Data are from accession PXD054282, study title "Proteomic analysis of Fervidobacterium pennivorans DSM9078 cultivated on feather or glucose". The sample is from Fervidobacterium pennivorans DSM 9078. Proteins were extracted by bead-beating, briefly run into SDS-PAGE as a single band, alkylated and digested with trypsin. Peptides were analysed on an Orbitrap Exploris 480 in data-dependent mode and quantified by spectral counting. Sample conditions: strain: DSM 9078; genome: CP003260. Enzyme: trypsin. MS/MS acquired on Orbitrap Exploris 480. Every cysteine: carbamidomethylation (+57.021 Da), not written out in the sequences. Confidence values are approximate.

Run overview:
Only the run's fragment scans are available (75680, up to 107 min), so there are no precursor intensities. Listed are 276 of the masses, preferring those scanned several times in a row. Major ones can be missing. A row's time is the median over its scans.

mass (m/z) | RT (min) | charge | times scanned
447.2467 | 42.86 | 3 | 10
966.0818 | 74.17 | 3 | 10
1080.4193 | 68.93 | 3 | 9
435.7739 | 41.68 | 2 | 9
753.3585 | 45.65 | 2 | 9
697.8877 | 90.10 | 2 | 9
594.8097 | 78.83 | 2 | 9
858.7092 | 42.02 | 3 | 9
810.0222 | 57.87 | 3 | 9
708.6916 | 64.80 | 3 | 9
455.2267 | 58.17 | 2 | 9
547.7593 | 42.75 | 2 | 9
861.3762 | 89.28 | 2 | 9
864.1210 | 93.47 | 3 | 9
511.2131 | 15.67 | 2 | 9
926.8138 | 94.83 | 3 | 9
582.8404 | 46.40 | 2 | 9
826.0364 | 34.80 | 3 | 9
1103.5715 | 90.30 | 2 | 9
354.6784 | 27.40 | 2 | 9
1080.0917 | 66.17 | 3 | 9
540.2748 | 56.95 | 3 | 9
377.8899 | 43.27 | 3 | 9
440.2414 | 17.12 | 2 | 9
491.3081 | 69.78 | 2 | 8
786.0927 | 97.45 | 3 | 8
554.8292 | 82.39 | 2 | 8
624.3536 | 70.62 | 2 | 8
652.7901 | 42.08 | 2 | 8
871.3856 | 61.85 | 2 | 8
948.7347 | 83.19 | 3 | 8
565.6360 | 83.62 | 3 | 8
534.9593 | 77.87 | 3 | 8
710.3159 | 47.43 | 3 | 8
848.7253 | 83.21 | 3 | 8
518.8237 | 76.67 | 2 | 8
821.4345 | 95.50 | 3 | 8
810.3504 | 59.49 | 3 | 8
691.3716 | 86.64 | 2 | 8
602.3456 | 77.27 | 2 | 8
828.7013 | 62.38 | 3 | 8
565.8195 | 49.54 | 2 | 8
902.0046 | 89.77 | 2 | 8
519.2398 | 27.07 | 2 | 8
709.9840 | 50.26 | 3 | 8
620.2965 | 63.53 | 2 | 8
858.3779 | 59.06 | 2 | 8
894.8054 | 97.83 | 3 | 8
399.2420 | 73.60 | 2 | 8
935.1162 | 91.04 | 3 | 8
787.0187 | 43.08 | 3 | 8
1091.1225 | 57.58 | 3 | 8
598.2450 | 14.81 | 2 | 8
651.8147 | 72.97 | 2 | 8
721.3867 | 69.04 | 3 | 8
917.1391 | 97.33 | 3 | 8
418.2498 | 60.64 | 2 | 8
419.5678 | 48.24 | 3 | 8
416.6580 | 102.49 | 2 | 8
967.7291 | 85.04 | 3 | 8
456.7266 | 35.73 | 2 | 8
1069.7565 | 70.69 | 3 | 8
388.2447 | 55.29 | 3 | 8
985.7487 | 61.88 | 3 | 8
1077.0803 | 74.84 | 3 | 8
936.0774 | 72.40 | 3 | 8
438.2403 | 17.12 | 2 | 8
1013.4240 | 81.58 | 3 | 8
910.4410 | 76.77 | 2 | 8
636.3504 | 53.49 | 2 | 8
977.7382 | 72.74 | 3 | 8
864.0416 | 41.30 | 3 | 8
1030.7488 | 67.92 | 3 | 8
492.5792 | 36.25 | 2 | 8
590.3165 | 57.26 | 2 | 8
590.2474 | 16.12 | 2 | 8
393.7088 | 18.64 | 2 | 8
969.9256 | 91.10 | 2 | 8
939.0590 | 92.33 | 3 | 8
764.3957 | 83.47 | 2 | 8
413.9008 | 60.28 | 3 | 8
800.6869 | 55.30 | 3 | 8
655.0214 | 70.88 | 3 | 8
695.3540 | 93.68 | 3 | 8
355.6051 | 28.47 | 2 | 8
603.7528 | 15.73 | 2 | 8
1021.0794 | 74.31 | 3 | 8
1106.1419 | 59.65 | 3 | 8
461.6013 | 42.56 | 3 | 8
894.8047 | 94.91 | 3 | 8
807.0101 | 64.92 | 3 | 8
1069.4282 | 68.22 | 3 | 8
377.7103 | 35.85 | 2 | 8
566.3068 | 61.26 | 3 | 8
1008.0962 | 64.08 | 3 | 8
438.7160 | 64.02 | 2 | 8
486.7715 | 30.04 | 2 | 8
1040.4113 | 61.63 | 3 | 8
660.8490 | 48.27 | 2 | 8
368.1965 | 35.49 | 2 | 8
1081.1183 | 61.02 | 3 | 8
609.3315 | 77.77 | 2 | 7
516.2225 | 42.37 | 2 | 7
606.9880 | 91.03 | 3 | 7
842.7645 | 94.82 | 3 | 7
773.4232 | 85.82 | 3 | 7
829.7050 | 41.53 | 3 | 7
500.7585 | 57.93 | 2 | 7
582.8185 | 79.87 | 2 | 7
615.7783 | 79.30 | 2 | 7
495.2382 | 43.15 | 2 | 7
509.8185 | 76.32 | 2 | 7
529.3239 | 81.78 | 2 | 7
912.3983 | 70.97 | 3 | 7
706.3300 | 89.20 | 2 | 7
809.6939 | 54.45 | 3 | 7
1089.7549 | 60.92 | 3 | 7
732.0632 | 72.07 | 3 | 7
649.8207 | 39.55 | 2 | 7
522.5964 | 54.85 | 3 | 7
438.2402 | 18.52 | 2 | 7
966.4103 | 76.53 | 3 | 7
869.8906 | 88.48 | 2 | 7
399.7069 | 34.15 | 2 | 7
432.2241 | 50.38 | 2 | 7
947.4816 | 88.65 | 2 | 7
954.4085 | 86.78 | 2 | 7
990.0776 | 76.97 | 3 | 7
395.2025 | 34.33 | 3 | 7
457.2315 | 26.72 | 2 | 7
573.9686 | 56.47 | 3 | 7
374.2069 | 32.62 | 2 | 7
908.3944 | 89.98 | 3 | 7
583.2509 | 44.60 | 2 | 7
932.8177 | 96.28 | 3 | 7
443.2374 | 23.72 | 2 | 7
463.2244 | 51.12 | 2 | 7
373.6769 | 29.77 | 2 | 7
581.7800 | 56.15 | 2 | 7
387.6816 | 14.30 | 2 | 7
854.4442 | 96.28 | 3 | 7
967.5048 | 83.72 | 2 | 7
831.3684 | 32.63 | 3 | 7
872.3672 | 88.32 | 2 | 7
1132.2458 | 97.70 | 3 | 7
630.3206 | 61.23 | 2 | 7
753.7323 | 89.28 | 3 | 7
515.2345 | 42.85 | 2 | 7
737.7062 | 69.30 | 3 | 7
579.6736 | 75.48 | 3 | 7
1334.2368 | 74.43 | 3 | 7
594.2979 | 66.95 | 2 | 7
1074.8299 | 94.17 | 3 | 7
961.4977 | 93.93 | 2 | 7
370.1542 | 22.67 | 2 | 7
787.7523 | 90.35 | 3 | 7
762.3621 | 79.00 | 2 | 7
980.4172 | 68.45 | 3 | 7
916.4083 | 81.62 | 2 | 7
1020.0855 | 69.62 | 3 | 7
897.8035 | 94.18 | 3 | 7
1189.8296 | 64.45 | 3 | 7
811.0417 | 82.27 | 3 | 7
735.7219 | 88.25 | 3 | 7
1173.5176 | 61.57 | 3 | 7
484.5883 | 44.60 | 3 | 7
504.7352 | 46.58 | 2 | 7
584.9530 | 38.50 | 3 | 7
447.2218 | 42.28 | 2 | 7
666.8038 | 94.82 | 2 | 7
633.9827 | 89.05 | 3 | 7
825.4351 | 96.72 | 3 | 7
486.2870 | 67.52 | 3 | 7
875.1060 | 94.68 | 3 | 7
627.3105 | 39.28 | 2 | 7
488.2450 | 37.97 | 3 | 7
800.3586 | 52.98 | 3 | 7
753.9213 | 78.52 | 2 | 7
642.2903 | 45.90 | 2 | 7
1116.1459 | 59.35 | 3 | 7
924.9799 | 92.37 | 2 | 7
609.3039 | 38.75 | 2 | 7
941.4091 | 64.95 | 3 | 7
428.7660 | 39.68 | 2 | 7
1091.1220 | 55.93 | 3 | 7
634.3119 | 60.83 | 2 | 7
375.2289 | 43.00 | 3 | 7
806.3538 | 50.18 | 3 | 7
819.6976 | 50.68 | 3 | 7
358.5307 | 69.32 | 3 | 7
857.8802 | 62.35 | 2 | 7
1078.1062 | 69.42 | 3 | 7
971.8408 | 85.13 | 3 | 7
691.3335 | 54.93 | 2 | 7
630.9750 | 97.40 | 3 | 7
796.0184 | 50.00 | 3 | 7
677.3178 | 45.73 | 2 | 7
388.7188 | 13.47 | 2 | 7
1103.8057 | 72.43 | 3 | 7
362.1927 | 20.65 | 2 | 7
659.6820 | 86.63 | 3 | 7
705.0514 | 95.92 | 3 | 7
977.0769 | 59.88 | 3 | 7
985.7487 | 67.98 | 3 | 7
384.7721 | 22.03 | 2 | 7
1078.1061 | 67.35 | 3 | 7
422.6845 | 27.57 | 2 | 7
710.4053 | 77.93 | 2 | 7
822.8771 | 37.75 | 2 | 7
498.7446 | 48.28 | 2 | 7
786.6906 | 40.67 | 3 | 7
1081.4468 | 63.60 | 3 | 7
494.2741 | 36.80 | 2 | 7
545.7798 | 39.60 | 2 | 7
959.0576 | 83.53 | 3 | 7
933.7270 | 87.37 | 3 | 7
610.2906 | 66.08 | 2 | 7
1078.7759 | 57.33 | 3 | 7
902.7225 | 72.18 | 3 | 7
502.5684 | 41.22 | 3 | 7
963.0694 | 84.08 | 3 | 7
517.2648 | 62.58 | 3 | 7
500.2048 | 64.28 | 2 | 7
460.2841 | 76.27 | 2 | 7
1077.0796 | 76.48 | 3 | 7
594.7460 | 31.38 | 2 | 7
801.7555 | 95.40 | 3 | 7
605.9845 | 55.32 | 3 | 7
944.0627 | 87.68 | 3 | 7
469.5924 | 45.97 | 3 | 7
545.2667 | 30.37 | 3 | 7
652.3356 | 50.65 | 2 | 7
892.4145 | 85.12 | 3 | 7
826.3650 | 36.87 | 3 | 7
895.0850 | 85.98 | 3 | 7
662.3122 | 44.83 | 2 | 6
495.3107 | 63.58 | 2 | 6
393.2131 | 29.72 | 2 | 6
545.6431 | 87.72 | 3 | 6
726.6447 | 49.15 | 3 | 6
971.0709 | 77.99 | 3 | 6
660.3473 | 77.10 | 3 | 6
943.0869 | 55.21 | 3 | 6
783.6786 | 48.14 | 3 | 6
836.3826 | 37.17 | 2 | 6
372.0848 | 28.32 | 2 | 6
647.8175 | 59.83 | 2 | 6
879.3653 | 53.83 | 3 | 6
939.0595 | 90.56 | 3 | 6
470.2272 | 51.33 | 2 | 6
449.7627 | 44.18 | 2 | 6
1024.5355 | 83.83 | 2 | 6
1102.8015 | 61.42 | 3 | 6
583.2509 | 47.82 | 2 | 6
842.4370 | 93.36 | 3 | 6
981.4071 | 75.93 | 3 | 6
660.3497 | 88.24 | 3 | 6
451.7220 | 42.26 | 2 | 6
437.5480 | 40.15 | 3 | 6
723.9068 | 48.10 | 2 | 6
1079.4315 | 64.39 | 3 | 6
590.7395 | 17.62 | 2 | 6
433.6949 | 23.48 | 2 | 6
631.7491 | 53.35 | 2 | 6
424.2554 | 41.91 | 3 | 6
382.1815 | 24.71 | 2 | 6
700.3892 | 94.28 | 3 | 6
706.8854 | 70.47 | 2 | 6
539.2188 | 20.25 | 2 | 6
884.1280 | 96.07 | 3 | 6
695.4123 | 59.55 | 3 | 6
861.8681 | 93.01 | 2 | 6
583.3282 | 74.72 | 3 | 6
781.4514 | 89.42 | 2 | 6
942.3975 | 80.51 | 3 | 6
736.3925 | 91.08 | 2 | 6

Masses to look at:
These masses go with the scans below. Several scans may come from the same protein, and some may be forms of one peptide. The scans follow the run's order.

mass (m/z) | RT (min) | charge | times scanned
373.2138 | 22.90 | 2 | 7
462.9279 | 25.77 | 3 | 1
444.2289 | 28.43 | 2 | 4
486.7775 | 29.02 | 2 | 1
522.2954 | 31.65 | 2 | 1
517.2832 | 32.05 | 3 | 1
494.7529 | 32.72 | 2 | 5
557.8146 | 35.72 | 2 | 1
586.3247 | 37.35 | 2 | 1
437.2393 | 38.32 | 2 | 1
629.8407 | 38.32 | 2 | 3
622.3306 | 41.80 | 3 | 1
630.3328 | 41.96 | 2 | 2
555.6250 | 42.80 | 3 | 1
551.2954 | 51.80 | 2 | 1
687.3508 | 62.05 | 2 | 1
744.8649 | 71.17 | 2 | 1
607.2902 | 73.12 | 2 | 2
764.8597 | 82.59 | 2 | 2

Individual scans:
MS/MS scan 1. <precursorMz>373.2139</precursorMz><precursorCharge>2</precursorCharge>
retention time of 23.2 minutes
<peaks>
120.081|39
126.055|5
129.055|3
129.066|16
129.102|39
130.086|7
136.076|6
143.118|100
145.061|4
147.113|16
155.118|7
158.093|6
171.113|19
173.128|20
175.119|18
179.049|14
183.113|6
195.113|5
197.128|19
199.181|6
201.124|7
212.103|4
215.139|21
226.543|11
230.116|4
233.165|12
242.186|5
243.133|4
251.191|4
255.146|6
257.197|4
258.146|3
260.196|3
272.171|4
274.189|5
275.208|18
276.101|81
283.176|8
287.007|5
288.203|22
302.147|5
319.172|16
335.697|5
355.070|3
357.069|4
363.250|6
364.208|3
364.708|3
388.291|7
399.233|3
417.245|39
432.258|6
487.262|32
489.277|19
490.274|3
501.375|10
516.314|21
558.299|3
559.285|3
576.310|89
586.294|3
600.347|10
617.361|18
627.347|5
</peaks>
Identified fragments: y1 +R (175.119), y2 +L (288.203), y3 +E (417.245), y4 +V (516.314), y5 +T (617.361), b2 +GA (129.066), b3 +T (230.116), y1-NH3 (158.093), y3-H2O (399.233), y6-H2O^2 (335.697), b3-H2O (212.103), p-H2O^2 (364.208)
Top candidate: GATVELR
How sure: 0.98

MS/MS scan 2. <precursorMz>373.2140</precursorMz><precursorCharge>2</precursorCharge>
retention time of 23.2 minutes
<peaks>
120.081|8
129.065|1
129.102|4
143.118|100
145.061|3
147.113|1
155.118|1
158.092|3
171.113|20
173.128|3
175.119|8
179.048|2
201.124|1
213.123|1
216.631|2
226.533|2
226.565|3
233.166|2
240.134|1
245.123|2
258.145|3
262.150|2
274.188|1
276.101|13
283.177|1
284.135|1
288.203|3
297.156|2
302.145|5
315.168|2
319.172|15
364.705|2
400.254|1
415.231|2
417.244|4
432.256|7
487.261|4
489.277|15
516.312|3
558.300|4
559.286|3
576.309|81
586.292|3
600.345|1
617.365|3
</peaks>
The same precursor as scan 1 and at about the same time. Shared peaks include that scan's b2, y1, y2, y3, y4 and y5.
Identified fragments: y1 +R (175.119), y2 +L (288.203), y3 +E (417.244), y4 +V (516.312), y5 +T (617.365), b2 +GA (129.065), y1-NH3 (158.092)
Top candidate: GATVELR
How sure: 0.80
Other possibilities: something unlisted (prob. 0.20)

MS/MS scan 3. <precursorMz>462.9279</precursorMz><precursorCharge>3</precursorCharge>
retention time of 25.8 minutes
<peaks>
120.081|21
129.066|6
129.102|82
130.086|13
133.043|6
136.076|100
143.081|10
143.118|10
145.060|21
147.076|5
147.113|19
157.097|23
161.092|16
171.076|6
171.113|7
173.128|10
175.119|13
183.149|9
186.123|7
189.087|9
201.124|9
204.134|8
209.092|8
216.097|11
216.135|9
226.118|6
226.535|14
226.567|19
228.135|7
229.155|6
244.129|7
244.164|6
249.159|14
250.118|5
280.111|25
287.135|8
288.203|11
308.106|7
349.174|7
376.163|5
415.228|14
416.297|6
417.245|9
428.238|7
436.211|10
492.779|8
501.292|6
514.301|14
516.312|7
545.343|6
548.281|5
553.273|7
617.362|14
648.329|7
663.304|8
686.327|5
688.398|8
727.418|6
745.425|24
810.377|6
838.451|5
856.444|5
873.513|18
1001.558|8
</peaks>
Against scan 1, this peptide measures about 641.35 Da heavier. The peaks in common include that scan's y1, y2, y3, y4 and y5.
Identified fragments: y1 +R (175.119), y2 +L (288.203), y3 +E (417.245), y4 +V (516.312), y5 +T (617.362), y6 +A (688.398), y7 +G (745.425), b2 +KS (216.135), b5 +GAA (415.228), b6 +V (514.301), y7-H2O (727.418), y8-NH3 (856.444), y8-H2O^2 (428.238)
Top candidate: KSGAAVQGATVELR
How sure: 0.99

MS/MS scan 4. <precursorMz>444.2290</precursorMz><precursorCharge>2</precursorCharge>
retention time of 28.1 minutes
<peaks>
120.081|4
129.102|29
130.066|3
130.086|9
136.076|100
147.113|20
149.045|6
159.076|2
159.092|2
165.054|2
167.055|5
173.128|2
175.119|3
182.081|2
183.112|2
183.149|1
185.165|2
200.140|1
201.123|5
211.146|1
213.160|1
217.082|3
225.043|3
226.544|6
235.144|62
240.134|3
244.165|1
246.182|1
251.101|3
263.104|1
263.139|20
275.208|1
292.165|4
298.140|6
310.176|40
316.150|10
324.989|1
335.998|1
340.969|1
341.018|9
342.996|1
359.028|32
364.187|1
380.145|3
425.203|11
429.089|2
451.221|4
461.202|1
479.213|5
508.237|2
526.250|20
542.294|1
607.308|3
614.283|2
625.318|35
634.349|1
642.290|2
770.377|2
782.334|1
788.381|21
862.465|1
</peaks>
Identified fragments: y1 +K (147.113), y2 +Y (310.176), y3 +D (425.203), y4 +T (526.250), y5 +V (625.318), y6 +Y (788.381), b2 +VY (263.139), y1-H2O (129.102), y1-NH3 (130.086), y2-H2O (292.165), y4-H2O (508.237), y5-H2O (607.308), y6-H2O (770.377), a2 (235.144), VT-CO internal (173.128), VT-H2O internal (183.112), VT internal (201.123), TD internal (217.082), VTD-H2O internal (298.140), VTD internal (316.150), YVT internal (364.187), TDY internal (380.145), YVTD internal (479.213), immonium Y (136.076)
Top candidate: VYVTDYK
How sure: 0.99

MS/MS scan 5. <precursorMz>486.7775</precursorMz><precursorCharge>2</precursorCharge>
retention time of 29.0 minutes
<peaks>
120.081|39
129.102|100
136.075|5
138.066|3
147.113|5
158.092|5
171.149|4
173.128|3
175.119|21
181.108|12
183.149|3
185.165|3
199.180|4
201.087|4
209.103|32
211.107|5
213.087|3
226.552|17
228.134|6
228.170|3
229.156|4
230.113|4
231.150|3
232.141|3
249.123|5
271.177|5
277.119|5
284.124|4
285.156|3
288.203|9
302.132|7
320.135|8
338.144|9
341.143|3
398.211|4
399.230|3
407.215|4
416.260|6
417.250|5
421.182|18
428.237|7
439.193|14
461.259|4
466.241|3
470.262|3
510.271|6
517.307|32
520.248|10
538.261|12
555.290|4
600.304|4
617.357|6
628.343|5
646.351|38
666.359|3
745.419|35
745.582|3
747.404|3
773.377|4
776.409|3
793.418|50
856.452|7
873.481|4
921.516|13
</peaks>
Against scan 1, this peptide measures about 227.13 Da heavier. Recurring here: that scan's y1, y2, y3 and y5.
Identified fragments: y1 +R (175.119), y2 +L (288.203), y3 +E (417.250), y5 +TV (617.357), y7 +GA (745.419), y8 +Q (873.481), b2 +VQ (228.134), b3 +G (285.156), y1-NH3 (158.092), y2-NH3 (271.177), y3-H2O (399.230), y8-NH3 (856.452), y8-H2O^2 (428.237), b2-NH3 (211.107)
Top candidate: VQGATVELR
How sure: 0.99

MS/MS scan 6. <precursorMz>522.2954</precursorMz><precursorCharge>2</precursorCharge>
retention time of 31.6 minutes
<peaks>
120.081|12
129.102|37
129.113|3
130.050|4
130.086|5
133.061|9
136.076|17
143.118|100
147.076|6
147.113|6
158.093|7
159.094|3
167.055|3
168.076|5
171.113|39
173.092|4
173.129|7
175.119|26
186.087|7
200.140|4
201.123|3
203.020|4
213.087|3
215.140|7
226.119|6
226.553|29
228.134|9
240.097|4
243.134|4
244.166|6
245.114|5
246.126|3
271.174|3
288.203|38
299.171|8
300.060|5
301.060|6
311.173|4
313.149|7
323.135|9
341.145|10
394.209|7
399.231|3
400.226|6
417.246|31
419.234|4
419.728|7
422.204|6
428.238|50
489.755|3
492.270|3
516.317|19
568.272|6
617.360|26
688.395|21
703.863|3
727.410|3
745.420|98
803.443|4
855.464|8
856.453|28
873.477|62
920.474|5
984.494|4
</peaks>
Compared with scan 5, the neutral mass is about 71.04 Da heavier. Shared peaks include scan 5's y1, y2, y3, y5, y7 and y8. Shifted by that mass: that scan's b2 to 299.171 (b3 here).
Identified fragments: y1 +R (175.119), y2 +L (288.203), y3 +E (417.246), y4 +V (516.317), y5 +T (617.360), y6 +A (688.395), y7 +G (745.420), y8 +Q (873.477), b2 +AV (171.113), b3 +Q (299.171), y1-NH3 (158.093), y3-H2O (399.231), y7-H2O (727.410), y8-H2O (855.464), y8-NH3 (856.453), y8-H2O^2 (428.238), a2 (143.118), a3 (271.174), AT internal (173.092), TV-CO internal (173.129), QG internal (186.087), VQ-CO internal (200.140), TV internal (201.123), EL-CO internal (215.140), VQ internal (228.134), EL internal (243.134), immonium R (129.113)
Top candidate: AVQGATVELR
How sure: 0.99

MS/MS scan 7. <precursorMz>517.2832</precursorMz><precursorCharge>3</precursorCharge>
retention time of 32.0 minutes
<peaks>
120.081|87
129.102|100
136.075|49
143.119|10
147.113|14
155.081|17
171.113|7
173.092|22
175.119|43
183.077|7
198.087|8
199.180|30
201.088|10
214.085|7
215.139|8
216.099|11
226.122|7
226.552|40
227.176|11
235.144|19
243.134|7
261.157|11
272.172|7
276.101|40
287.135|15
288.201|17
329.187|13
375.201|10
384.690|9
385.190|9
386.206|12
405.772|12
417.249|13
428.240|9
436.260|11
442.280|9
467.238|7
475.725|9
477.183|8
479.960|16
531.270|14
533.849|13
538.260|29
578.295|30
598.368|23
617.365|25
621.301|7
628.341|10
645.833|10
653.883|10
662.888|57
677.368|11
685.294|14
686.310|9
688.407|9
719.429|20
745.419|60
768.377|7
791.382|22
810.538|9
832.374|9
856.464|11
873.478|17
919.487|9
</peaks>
Against scan 3, the neutral mass is about 163.07 Da heavier. Recurring here: that scan's y1, y2, y3, y5, y6 and y7. Shifted by that mass: that scan's b5 to 578.295 (b6 here), b6 to 677.368 (b7 here).
Identified fragments: y1 +R (175.119), y2 +L (288.201), y3 +E (417.249), y5 +TV (617.365), y6 +A (688.407), y7 +G (745.419), y8 +Q (873.478), b6 (578.295), b7 +V (677.368), b10^2 +QGA (467.238), y8-NH3 (856.464), y8-H2O^2 (428.240), SGA-H2O internal (198.087), SGA internal (216.099), SGAA internal (287.135), immonium Y (136.075)
Top candidate: YKSGAAVQGATVELR
How sure: 0.99

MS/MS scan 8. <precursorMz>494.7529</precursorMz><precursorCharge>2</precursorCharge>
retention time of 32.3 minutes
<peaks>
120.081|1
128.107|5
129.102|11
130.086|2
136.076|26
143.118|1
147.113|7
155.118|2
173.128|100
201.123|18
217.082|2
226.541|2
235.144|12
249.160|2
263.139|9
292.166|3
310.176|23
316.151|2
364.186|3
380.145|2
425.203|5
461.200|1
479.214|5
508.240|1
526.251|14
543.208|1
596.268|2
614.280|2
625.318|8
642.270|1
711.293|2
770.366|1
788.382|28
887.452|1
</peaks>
Compared with scan 4, this peptide measures about 101.05 Da heavier. The peaks in common include scan 4's y1, y2, y3, y4, y5 and y6. Shifted by that mass: scan 4's b2 to 364.186 (b3 here).
Identified fragments: y1 +K (147.113), y2 +Y (310.176), y3 +D (425.203), y4 +T (526.251), y5 +V (625.318), y6 +Y (788.382), y7 +V (887.452), b2 +TV (201.123), b3 +Y (364.186), y1-H2O (129.102), y1-NH3 (130.086), y2-H2O (292.166), y4-H2O (508.240), y6-H2O (770.366), a2 (173.128), TD internal (217.082), VY-CO internal (235.144), VY internal (263.139), VTD internal (316.151), TDY internal (380.145), YVTD internal (479.214), immonium Y (136.076)
Top candidate: TVYVTDYK
How sure: 0.99

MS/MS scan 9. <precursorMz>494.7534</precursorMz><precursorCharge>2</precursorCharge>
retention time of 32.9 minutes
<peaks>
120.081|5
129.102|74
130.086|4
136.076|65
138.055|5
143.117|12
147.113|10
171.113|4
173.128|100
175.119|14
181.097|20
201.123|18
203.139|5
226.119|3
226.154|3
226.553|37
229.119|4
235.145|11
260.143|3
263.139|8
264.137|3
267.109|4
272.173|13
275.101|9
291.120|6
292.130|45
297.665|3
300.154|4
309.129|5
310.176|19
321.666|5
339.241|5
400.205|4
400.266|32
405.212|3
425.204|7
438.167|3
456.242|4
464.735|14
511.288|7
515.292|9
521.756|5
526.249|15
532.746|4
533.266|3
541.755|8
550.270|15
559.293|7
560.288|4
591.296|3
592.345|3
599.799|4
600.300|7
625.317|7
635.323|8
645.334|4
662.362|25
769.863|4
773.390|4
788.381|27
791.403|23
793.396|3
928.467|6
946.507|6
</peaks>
Same precursor as scan 8. The peaks in common include that scan's b2, y1, y2, y3, y4, y5 and y6.
Identified fragments: y1 +K (147.113), y2 +Y (310.176), y3 +D (425.204), y4 +T (526.249), y5 +V (625.317), y6 +Y (788.381), b2 +TV (201.123), y1-H2O (129.102), y1-NH3 (130.086), a2 (173.128), immonium Y (136.076)
Top candidate: TVYVTDYK
How sure: 0.99

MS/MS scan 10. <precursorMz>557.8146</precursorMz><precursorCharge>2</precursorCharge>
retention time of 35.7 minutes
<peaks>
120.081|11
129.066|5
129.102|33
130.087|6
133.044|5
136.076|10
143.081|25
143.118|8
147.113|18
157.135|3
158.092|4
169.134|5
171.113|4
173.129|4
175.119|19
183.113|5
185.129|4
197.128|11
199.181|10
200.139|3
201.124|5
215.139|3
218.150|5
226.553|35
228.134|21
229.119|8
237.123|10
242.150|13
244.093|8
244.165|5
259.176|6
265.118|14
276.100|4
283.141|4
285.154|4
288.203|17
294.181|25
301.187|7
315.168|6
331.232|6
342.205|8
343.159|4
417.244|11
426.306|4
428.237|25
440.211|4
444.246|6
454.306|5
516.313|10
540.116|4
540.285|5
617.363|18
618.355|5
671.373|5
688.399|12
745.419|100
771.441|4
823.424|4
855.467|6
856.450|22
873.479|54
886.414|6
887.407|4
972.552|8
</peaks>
Against scan 6, this peptide measures about 71.04 Da heavier. Shared peaks include that scan's y1, y2, y3, y4, y5, y6, y7 and y8. Shifted by that mass: that scan's b2 to 242.150 (b3 here).
Identified fragments: y1 +R (175.119), y2 +L (288.203), y3 +E (417.244), y4 +V (516.313), y5 +T (617.363), y6 +A (688.399), y7 +G (745.419), y8 +Q (873.479), y9 +V (972.552), b2 +AA (143.081), b3 +V (242.150), y1-NH3 (158.092), y6-NH3 (671.373), y8-H2O (855.467), y8-NH3 (856.450), y8-H2O^2 (428.237), GA internal (129.066), AV-CO internal (143.118), AV internal (171.113), TV-CO internal (173.129), TV-H2O internal (183.113), VQ-CO internal (200.139), TV internal (201.124), VQ internal (228.134), VE internal (229.119), VQG internal (285.154), VEL internal (342.205)
Top candidate: AAVQGATVELR
How sure: 0.99

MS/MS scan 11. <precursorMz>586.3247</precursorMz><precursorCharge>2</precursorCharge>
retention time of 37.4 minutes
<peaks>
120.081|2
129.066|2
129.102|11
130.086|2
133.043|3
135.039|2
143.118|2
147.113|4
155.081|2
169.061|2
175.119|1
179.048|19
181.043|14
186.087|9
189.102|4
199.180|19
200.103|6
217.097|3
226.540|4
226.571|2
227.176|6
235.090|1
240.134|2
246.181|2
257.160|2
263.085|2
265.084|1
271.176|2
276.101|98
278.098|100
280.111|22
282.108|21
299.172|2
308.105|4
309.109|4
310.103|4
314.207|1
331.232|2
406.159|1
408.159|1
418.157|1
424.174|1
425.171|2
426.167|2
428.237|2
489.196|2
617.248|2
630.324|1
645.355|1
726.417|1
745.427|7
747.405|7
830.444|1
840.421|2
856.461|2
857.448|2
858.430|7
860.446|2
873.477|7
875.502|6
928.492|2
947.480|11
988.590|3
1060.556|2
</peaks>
Compared with scan 10, the neutral mass is about 57.02 Da heavier. The peaks in common include that scan's y1, y7 and y8. Moved by the same mass: scan 10's b2 to 200.103 (b3 here), b3 to 299.172 (b4 here).
Identified fragments: y1 +R (175.119), y7 (745.427), y8 +Q (873.477), b2 +GA (129.066), b3 +A (200.103), b4 +V (299.172), y2-NH3 (271.176), y8-NH3 (856.461), y8-H2O^2 (428.237)
Top candidate: GAAVQGATVELR
How sure: 0.60
Other possibilities: something unlisted (prob. 0.40)

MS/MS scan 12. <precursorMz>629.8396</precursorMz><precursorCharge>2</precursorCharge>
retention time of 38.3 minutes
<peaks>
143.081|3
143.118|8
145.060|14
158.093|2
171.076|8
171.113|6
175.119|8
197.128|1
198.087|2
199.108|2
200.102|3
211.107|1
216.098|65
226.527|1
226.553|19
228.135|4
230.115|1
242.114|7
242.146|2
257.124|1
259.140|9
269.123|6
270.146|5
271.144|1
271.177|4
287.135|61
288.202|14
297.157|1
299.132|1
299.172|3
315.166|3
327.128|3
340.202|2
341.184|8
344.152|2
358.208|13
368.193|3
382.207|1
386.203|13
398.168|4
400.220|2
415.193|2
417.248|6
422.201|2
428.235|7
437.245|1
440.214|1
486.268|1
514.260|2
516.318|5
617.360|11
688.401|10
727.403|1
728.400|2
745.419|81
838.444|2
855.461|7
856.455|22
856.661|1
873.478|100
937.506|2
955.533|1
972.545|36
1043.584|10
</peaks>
Compared with scan 3, the neutral mass is about 128.10 Da lighter. Shared peaks include that scan's y1, y2, y3, y4, y5, y6 and y7. Shifted by that mass: that scan's b5 to 287.135 (b4 here), b6 to 386.203 (b5 here).
Identified fragments: y1 +R (175.119), y2 +L (288.202), y3 +E (417.248), y4 +V (516.318), y5 +T (617.360), y6 +A (688.401), y7 +G (745.419), y8 +Q (873.478), y8^2 (437.245), y9 +V (972.545), y10 +A (1043.584), b2 +SG (145.060), b3 +A (216.098), b4 +A (287.135), b5 +V (386.203), b6 +Q (514.260), y1-NH3 (158.093), y2-NH3 (271.177), y3-NH3 (400.220), y7-H2O (727.403), y7-NH3 (728.400), y8-H2O (855.461), y8-NH3 (856.455), y8-H2O^2 (428.235), b3-H2O (198.087), b4-H2O (269.123), b5-H2O (368.193), a4 (259.140), a5 (358.208), a6 (486.268), AA internal (143.081), AV-CO internal (143.118), AV internal (171.113), GAA internal (200.102), VQ internal (228.135), GAT internal (230.115), QGA internal (257.124), AVQ internal (299.172)
Top candidate: SGAAVQGATVELR
How sure: 0.99

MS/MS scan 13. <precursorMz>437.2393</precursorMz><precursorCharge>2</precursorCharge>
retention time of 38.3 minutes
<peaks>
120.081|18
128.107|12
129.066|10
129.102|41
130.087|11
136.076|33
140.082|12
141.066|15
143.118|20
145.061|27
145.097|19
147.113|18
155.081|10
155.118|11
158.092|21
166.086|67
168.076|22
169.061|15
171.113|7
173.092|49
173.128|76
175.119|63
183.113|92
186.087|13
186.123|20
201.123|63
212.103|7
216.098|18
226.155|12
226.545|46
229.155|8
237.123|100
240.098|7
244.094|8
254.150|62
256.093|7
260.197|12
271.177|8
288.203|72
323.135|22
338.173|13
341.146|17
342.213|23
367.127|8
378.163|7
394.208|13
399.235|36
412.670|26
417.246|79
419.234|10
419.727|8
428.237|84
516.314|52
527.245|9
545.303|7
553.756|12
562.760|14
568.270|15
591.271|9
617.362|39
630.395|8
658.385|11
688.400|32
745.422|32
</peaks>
Against scan 5, the neutral mass is about 99.08 Da lighter. The peaks in common include scan 5's y1, y2, y3, y5 and y7.
Identified fragments: y1 +R (175.119), y2 +L (288.203), y3 +E (417.246), y4 +V (516.314), y5 +T (617.362), y6 +A (688.400), y7 +G (745.422), b2 +QG (186.087), y2-NH3 (271.177), y3-H2O (399.235), b2-H2O (168.076), b2-NH3 (169.061), b3-NH3 (240.098), b4-NH3 (341.146), b6-H2O (568.270), a2 (158.092), p-H2O^2 (428.237)
Top candidate: QGATVELR
How sure: 0.90

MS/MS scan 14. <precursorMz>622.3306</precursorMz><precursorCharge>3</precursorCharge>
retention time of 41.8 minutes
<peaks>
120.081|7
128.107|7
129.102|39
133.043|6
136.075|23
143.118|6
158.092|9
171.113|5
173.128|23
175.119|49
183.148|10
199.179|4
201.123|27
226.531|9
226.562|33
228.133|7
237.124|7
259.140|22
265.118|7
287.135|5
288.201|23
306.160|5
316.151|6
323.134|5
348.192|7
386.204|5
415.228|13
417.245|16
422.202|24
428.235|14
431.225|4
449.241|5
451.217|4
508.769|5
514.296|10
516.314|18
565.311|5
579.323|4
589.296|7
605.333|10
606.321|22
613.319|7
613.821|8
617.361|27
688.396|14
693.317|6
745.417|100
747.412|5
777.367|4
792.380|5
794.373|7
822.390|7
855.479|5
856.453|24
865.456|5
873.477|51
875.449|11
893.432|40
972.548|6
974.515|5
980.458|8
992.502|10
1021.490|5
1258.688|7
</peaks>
Compared with scan 7, the neutral mass is about 315.14 Da heavier. Shared peaks include that scan's y1, y2, y3, y5, y6, y7 and y8. Shifted by that mass: that scan's b6 to 893.432 (b9 here), b7 to 992.502 (b10 here).
Identified fragments: y1 +R (175.119), y2 +L (288.201), y3 +E (417.245), y4 +V (516.314), y5 +T (617.361), y6 +A (688.396), y7 +G (745.417), y8 +Q (873.477), y9 +V (972.548), y13 (1258.688), b2 +VT (201.123), b3 +D (316.151), b8 (822.390), b9 +A (893.432), b10 +V (992.502), b12^2 +QG (589.296), y1-NH3 (158.092), y8-H2O (855.479), y8-NH3 (856.453), y8-H2O^2 (428.235), a2 (173.128), AV-CO internal (143.118), AV internal (171.113), VQ internal (228.133), SGAA internal (287.135), immonium Y (136.075)
Top candidate: VTDYKSGAAVQGATVELR
How sure: 0.99

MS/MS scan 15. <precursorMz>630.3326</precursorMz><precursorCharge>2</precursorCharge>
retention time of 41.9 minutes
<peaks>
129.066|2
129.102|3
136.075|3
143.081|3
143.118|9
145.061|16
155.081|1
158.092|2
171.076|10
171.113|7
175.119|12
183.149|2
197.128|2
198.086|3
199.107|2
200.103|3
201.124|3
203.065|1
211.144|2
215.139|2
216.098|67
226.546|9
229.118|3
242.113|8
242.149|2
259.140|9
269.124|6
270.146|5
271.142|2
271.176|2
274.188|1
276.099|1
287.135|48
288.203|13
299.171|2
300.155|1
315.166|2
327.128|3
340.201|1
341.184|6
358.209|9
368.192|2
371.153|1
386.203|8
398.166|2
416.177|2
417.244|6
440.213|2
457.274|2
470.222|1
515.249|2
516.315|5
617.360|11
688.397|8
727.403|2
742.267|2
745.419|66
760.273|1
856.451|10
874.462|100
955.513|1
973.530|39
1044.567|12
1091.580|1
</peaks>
Relative to scan 1, the neutral mass is about 514.24 Da heavier. Shared peaks include scan 1's y1, y2, y3, y4 and y5.
Identified fragments: y1 +R (175.119), y2 +L (288.203), y3 +E (417.244), y4 +V (516.315), y5 +T (617.360), y6 +A (688.397), y7 +G (745.419), y8 +E (874.462), y9 +V (973.530), y10 +A (1044.567), b2 +SG (145.061), b3 +A (216.098), b4 +A (287.135), b5 +V (386.203), b6 +E (515.249), y1-NH3 (158.092), y2-NH3 (271.176), y7-H2O (727.403), y8-H2O (856.451), y9-H2O (955.513), b3-H2O (198.086), b4-H2O (269.124), b5-H2O (368.192), a4 (259.140), a5 (358.209), GA internal (129.066), AA internal (143.081), AV-CO internal (143.118), AV internal (171.113), GAA internal (200.103), TV internal (201.124), VE internal (229.118), AAV internal (242.149), GAAV internal (299.171), AVE internal (300.155)
Top candidate: SGAAVEGATVELR
How sure: 0.99

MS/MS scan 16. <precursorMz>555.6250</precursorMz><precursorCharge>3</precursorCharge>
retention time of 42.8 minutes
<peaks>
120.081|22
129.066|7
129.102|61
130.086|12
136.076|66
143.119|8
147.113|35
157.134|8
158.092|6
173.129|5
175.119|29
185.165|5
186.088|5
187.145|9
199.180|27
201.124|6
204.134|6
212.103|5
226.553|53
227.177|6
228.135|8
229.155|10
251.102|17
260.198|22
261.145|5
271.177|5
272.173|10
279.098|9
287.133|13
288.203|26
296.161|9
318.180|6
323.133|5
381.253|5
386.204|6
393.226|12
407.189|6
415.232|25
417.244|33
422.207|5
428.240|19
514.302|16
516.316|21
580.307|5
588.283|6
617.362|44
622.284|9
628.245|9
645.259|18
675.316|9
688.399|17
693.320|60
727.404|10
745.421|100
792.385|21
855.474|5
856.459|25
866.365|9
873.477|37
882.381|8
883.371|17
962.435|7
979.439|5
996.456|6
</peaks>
Compared with scan 7, the neutral mass is about 115.03 Da heavier. Recurring here: scan 7's y1, y2, y3, y5, y6, y7 and y8. Moved by the same mass: scan 7's b6 to 693.320 (b7 here), b7 to 792.385 (b8 here).
Identified fragments: y1 +R (175.119), y2 +L (288.203), y3 +E (417.244), y4 +V (516.316), y5 +T (617.362), y6 +A (688.399), y7 +G (745.421), y8 +Q (873.477), b2 +DY (279.098), b3 +K (407.189), b6 +SGA (622.284), b7 +A (693.320), b8 +V (792.385), y1-NH3 (158.092), y2-NH3 (271.177), y7-H2O (727.404), y8-H2O (855.474), y8-NH3 (856.459), y8-H2O^2 (428.240), b7-H2O (675.316), a2 (251.102), GA internal (129.066), TV-CO internal (173.129), QG internal (186.088), TV internal (201.124), VQ internal (228.135), SGAA internal (287.133), immonium Y (136.076)
Top candidate: DYKSGAAVQGATVELR
How sure: 0.99

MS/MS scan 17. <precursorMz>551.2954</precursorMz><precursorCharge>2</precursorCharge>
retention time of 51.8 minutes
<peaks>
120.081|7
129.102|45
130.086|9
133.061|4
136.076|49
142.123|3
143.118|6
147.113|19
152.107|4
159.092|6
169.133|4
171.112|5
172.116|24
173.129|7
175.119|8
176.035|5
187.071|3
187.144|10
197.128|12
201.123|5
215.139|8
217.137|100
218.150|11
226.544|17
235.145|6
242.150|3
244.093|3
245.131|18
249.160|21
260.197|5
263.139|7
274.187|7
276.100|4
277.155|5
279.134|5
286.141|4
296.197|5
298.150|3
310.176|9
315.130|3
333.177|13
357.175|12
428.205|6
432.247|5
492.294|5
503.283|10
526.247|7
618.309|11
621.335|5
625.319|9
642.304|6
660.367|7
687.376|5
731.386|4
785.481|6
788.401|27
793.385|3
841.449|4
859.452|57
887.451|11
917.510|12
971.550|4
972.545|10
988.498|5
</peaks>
Compared with scan 9, the neutral mass is about 113.08 Da heavier. Recurring here: scan 9's y1, y2, y4 and y5.
Identified fragments: y1 +K (147.113), y2 +Y (310.176), y4 +TD (526.247), y5 +V (625.319), y7 +VY (887.451), y8 +T (988.498), b2 +LT (215.139), y1-H2O (129.102), y1-NH3 (130.086), b2-H2O (197.128), b3-H2O (296.197), a2 (187.144), immonium Y (136.076)
Top candidate: LTVYVTDYK
How sure: 0.99

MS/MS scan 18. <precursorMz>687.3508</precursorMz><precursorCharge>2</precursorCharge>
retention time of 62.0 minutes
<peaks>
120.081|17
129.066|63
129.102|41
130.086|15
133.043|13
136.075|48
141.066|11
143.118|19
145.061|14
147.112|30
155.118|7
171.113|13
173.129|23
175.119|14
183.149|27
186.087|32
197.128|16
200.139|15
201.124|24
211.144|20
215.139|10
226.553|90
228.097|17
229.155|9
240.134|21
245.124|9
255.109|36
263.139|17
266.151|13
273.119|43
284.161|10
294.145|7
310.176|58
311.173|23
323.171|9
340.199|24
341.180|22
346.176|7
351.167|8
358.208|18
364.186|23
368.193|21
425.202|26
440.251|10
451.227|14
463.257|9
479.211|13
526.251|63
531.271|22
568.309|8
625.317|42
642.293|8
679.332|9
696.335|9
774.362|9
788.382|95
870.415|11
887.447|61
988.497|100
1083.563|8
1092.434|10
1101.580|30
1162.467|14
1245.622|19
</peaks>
Relative to scan 17, the neutral mass is about 272.11 Da heavier. Recurring here: scan 17's y1, y2, y4, y5, y7 and y8.
Identified fragments: y1 +K (147.112), y2 +Y (310.176), y3 +D (425.202), y4 +T (526.251), y5 +V (625.317), y6 +Y (788.382), y7 +V (887.447), y8 +T (988.497), y9 +L (1101.580), b2 +GA (129.066), b3 +G (186.087), b4 +S (273.119), y1-H2O (129.102), y1-NH3 (130.086), y7-NH3 (870.415), y9-H2O (1083.563), b4-H2O (255.109), b5-H2O (368.193), b7-H2O (568.309), a4 (245.124), GS internal (145.061), SL-CO internal (173.129), LT-H2O internal (197.128), SL internal (201.124), LT internal (215.139), VY internal (263.139), TVY-H2O internal (346.176), TVY internal (364.186), TVYV internal (463.257), YVTD internal (479.211), immonium Y (136.075)
Top candidate: GAGSLTVYVTDYK
How sure: 0.99

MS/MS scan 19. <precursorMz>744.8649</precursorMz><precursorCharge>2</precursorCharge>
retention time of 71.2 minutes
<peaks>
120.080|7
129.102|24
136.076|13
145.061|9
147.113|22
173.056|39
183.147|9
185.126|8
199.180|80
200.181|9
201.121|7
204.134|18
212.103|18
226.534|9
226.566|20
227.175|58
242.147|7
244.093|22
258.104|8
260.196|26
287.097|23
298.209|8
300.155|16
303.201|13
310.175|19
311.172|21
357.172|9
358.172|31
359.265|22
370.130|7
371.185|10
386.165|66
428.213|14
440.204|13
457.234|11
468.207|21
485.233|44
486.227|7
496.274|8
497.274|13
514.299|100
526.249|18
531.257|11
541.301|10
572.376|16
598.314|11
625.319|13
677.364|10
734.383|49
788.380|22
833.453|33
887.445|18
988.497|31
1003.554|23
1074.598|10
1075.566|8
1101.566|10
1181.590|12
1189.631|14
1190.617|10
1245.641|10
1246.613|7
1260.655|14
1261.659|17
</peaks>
Relative to scan 18, the neutral mass is about 115.03 Da heavier. The peaks in common include scan 18's y1, y2, y4, y5, y6, y7, y8 and y9. Moved by the same mass: that scan's b2 to 244.093 (b3 here).
Identified fragments: y1 +K (147.113), y2 +Y (310.175), y4 +TD (526.249), y5 +V (625.319), y6 +Y (788.380), y7 +V (887.445), y8 +T (988.497), y9 +L (1101.566), y11 +GS (1245.641), b2 +DG (173.056), b3 +A (244.093), y1-H2O (129.102), b5-H2O (370.130), a2 (145.061), immonium Y (136.076)
Top candidate: DGAGSLTVYVTDYK
How sure: 0.99

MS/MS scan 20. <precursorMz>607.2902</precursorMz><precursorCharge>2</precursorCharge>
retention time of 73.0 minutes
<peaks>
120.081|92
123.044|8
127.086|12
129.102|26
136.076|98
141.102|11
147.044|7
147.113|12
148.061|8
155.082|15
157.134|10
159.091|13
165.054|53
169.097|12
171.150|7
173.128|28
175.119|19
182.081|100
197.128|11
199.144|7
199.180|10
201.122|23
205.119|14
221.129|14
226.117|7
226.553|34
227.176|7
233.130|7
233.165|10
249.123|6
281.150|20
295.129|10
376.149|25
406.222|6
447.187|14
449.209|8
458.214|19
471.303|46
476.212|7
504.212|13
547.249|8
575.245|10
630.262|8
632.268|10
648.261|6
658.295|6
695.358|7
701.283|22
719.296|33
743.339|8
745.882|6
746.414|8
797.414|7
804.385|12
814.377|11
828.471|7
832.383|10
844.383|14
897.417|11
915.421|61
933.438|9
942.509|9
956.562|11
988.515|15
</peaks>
Identified fragments: y1 +Y (182.081), y2 +V (281.150), b2 +AP (169.097), b4 +YD (447.187), b5 +G (504.212), b6 +A (575.245), b7 +G (632.268), b8 +S (719.296), b9 +L (832.383), b10 +T (933.438), b8-H2O (701.283), b9-H2O (814.377), b10-H2O (915.421), a2 (141.102), a5 (476.212), a6 (547.249), a9 (804.385), PYD internal (376.149), immonium Y (136.076)
Top candidate: APYDGAGSLTVY
How sure: 0.99

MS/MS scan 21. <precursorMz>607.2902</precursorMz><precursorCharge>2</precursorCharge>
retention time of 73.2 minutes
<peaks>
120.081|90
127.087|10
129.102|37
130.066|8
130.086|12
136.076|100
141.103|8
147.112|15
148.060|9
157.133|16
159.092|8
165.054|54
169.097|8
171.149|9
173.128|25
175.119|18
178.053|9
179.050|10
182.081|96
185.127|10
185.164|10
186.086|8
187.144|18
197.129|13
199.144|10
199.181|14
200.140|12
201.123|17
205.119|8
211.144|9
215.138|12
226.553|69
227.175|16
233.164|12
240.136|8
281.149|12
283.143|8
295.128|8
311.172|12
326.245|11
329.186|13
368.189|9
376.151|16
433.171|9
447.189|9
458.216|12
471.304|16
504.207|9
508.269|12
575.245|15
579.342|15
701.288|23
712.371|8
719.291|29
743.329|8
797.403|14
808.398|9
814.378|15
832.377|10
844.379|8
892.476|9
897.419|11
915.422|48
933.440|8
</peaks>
The same precursor as scan 20 and at about the same time. Recurring here: that scan's b4, b5, b6, b8, b9, b10, y1 and y2.
Identified fragments: y1 +Y (182.081), y2 +V (281.149), b2 +AP (169.097), b4 +YD (447.189), b5 +G (504.207), b6 +A (575.245), b8 +GS (719.291), b9 +L (832.377), b10 +T (933.440), b8-H2O (701.288), b9-H2O (814.378), b10-H2O (915.422), a2 (141.103), GAG internal (186.086), PYD internal (376.151), PYDG internal (433.171), immonium Y (136.076)
Top candidate: APYDGAGSLTVY
How sure: 0.99

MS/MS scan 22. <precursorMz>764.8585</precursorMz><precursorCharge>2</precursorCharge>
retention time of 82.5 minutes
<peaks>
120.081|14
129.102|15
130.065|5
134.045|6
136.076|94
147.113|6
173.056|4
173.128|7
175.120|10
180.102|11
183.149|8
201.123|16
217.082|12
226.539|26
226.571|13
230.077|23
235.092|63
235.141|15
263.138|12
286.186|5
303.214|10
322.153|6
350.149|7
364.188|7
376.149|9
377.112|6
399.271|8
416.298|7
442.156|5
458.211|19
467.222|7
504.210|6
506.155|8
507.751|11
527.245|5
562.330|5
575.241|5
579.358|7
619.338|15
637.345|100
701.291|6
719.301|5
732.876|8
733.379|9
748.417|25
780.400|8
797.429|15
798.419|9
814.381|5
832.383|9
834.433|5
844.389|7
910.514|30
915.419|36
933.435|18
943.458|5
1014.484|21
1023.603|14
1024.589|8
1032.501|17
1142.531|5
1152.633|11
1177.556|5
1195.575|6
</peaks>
Compared with scan 20, the neutral mass is about 315.14 Da heavier. Shared peaks include that scan's b5, b6, b8, b9 and b10.
Identified fragments: y1 +D (134.045), y2 +T (235.092), b5 (504.210), b6 +A (575.241), b8 +GS (719.301), b9 +L (832.383), b10 +T (933.435), b11 +V (1032.501), b12 +Y (1195.575), y2-H2O (217.082), b8-H2O (701.291), b9-H2O (814.381), b10-H2O (915.419), b11-H2O (1014.484), b12-H2O (1177.556), TVY internal (364.188), PYD internal (376.149), immonium Y (136.076)
Top candidate: APYDGAGSLTVYVTD
How sure: 0.99

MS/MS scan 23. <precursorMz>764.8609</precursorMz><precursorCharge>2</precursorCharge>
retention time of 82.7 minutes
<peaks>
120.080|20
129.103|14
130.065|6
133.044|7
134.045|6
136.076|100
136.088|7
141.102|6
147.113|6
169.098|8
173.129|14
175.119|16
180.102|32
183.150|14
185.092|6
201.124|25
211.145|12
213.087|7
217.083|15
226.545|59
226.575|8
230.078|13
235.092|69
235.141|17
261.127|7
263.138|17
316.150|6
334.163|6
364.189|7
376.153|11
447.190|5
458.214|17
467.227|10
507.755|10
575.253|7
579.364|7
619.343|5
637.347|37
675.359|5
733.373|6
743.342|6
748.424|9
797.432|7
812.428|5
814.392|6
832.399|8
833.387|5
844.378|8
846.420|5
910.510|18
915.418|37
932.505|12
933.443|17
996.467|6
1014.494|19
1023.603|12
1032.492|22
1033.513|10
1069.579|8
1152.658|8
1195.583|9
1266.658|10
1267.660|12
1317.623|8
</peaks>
The same precursor as scan 22 and at about the same time. Recurring here: scan 22's b6, b9, b10, b11, b12, y1 and y2.
Identified fragments: y1 +D (134.045), y2 +T (235.092), y3 +V (334.163), b2 +AP (169.098), b4 +YD (447.190), b6 +GA (575.253), b9 +GSL (832.399), b10 +T (933.443), b11 +V (1032.492), b12 +Y (1195.583), y2-H2O (217.083), y3-H2O (316.150), b9-H2O (814.392), b10-H2O (915.418), b11-H2O (1014.494), a2 (141.102), TVY internal (364.189), PYD internal (376.153), immonium Y (136.076)
Top candidate: APYDGAGSLTVYVTD
How sure: 0.99

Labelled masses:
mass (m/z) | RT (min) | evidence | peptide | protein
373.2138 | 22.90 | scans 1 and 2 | GATVELR | Uncharacterized protein (H9UD27)
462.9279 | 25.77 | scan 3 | KSGAAVQGATVELR | Uncharacterized protein (H9UD27)
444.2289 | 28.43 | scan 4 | VYVTDYK | Uncharacterized protein (H9UD27)
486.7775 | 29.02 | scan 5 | VQGATVELR | Uncharacterized protein (H9UD27)
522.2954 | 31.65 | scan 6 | AVQGATVELR | Uncharacterized protein (H9UD27)
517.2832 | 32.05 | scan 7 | YKSGAAVQGATVELR | Uncharacterized protein (H9UD27)
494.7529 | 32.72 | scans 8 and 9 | TVYVTDYK | Uncharacterized protein (H9UD27)
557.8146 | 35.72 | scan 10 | AAVQGATVELR | Uncharacterized protein (H9UD27)
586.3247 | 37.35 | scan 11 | GAAVQGATVELR (uncertain) | Uncharacterized protein (H9UD27), if the peptide is right
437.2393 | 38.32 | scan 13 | QGATVELR | Uncharacterized protein (H9UD27)
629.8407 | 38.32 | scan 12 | SGAAVQGATVELR | Uncharacterized protein (H9UD27)
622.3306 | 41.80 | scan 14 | VTDYKSGAAVQGATVELR | Uncharacterized protein (H9UD27)
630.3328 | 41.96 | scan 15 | SGAAVEGATVELR | Uncharacterized protein (H9UD27) (or a close relative)
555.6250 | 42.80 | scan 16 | DYKSGAAVQGATVELR | Uncharacterized protein (H9UD27)
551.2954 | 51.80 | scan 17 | LTVYVTDYK | Uncharacterized protein (H9UD27)
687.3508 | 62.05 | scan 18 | GAGSLTVYVTDYK | Uncharacterized protein (H9UD27)
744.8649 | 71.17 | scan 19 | DGAGSLTVYVTDYK | Uncharacterized protein (H9UD27)
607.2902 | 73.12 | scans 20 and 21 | APYDGAGSLTVY | Uncharacterized protein (H9UD27)
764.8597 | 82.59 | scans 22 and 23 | APYDGAGSLTVYVTD | Uncharacterized protein (H9UD27)

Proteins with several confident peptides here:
- Scans 1, 3, 4, 5, 6, 7, 8, 9, 10, 12, 13, 14, 15, 16, 17, 18, 19, 20, 21, 22 and 23: 18 peptides of Uncharacterized protein (Ferpe_1343, H9UD27). These scans cover residues 301-330 of its 804 residues. 1 of the peptides could also come from a close relative. Scans 2 and 11 may belong here too.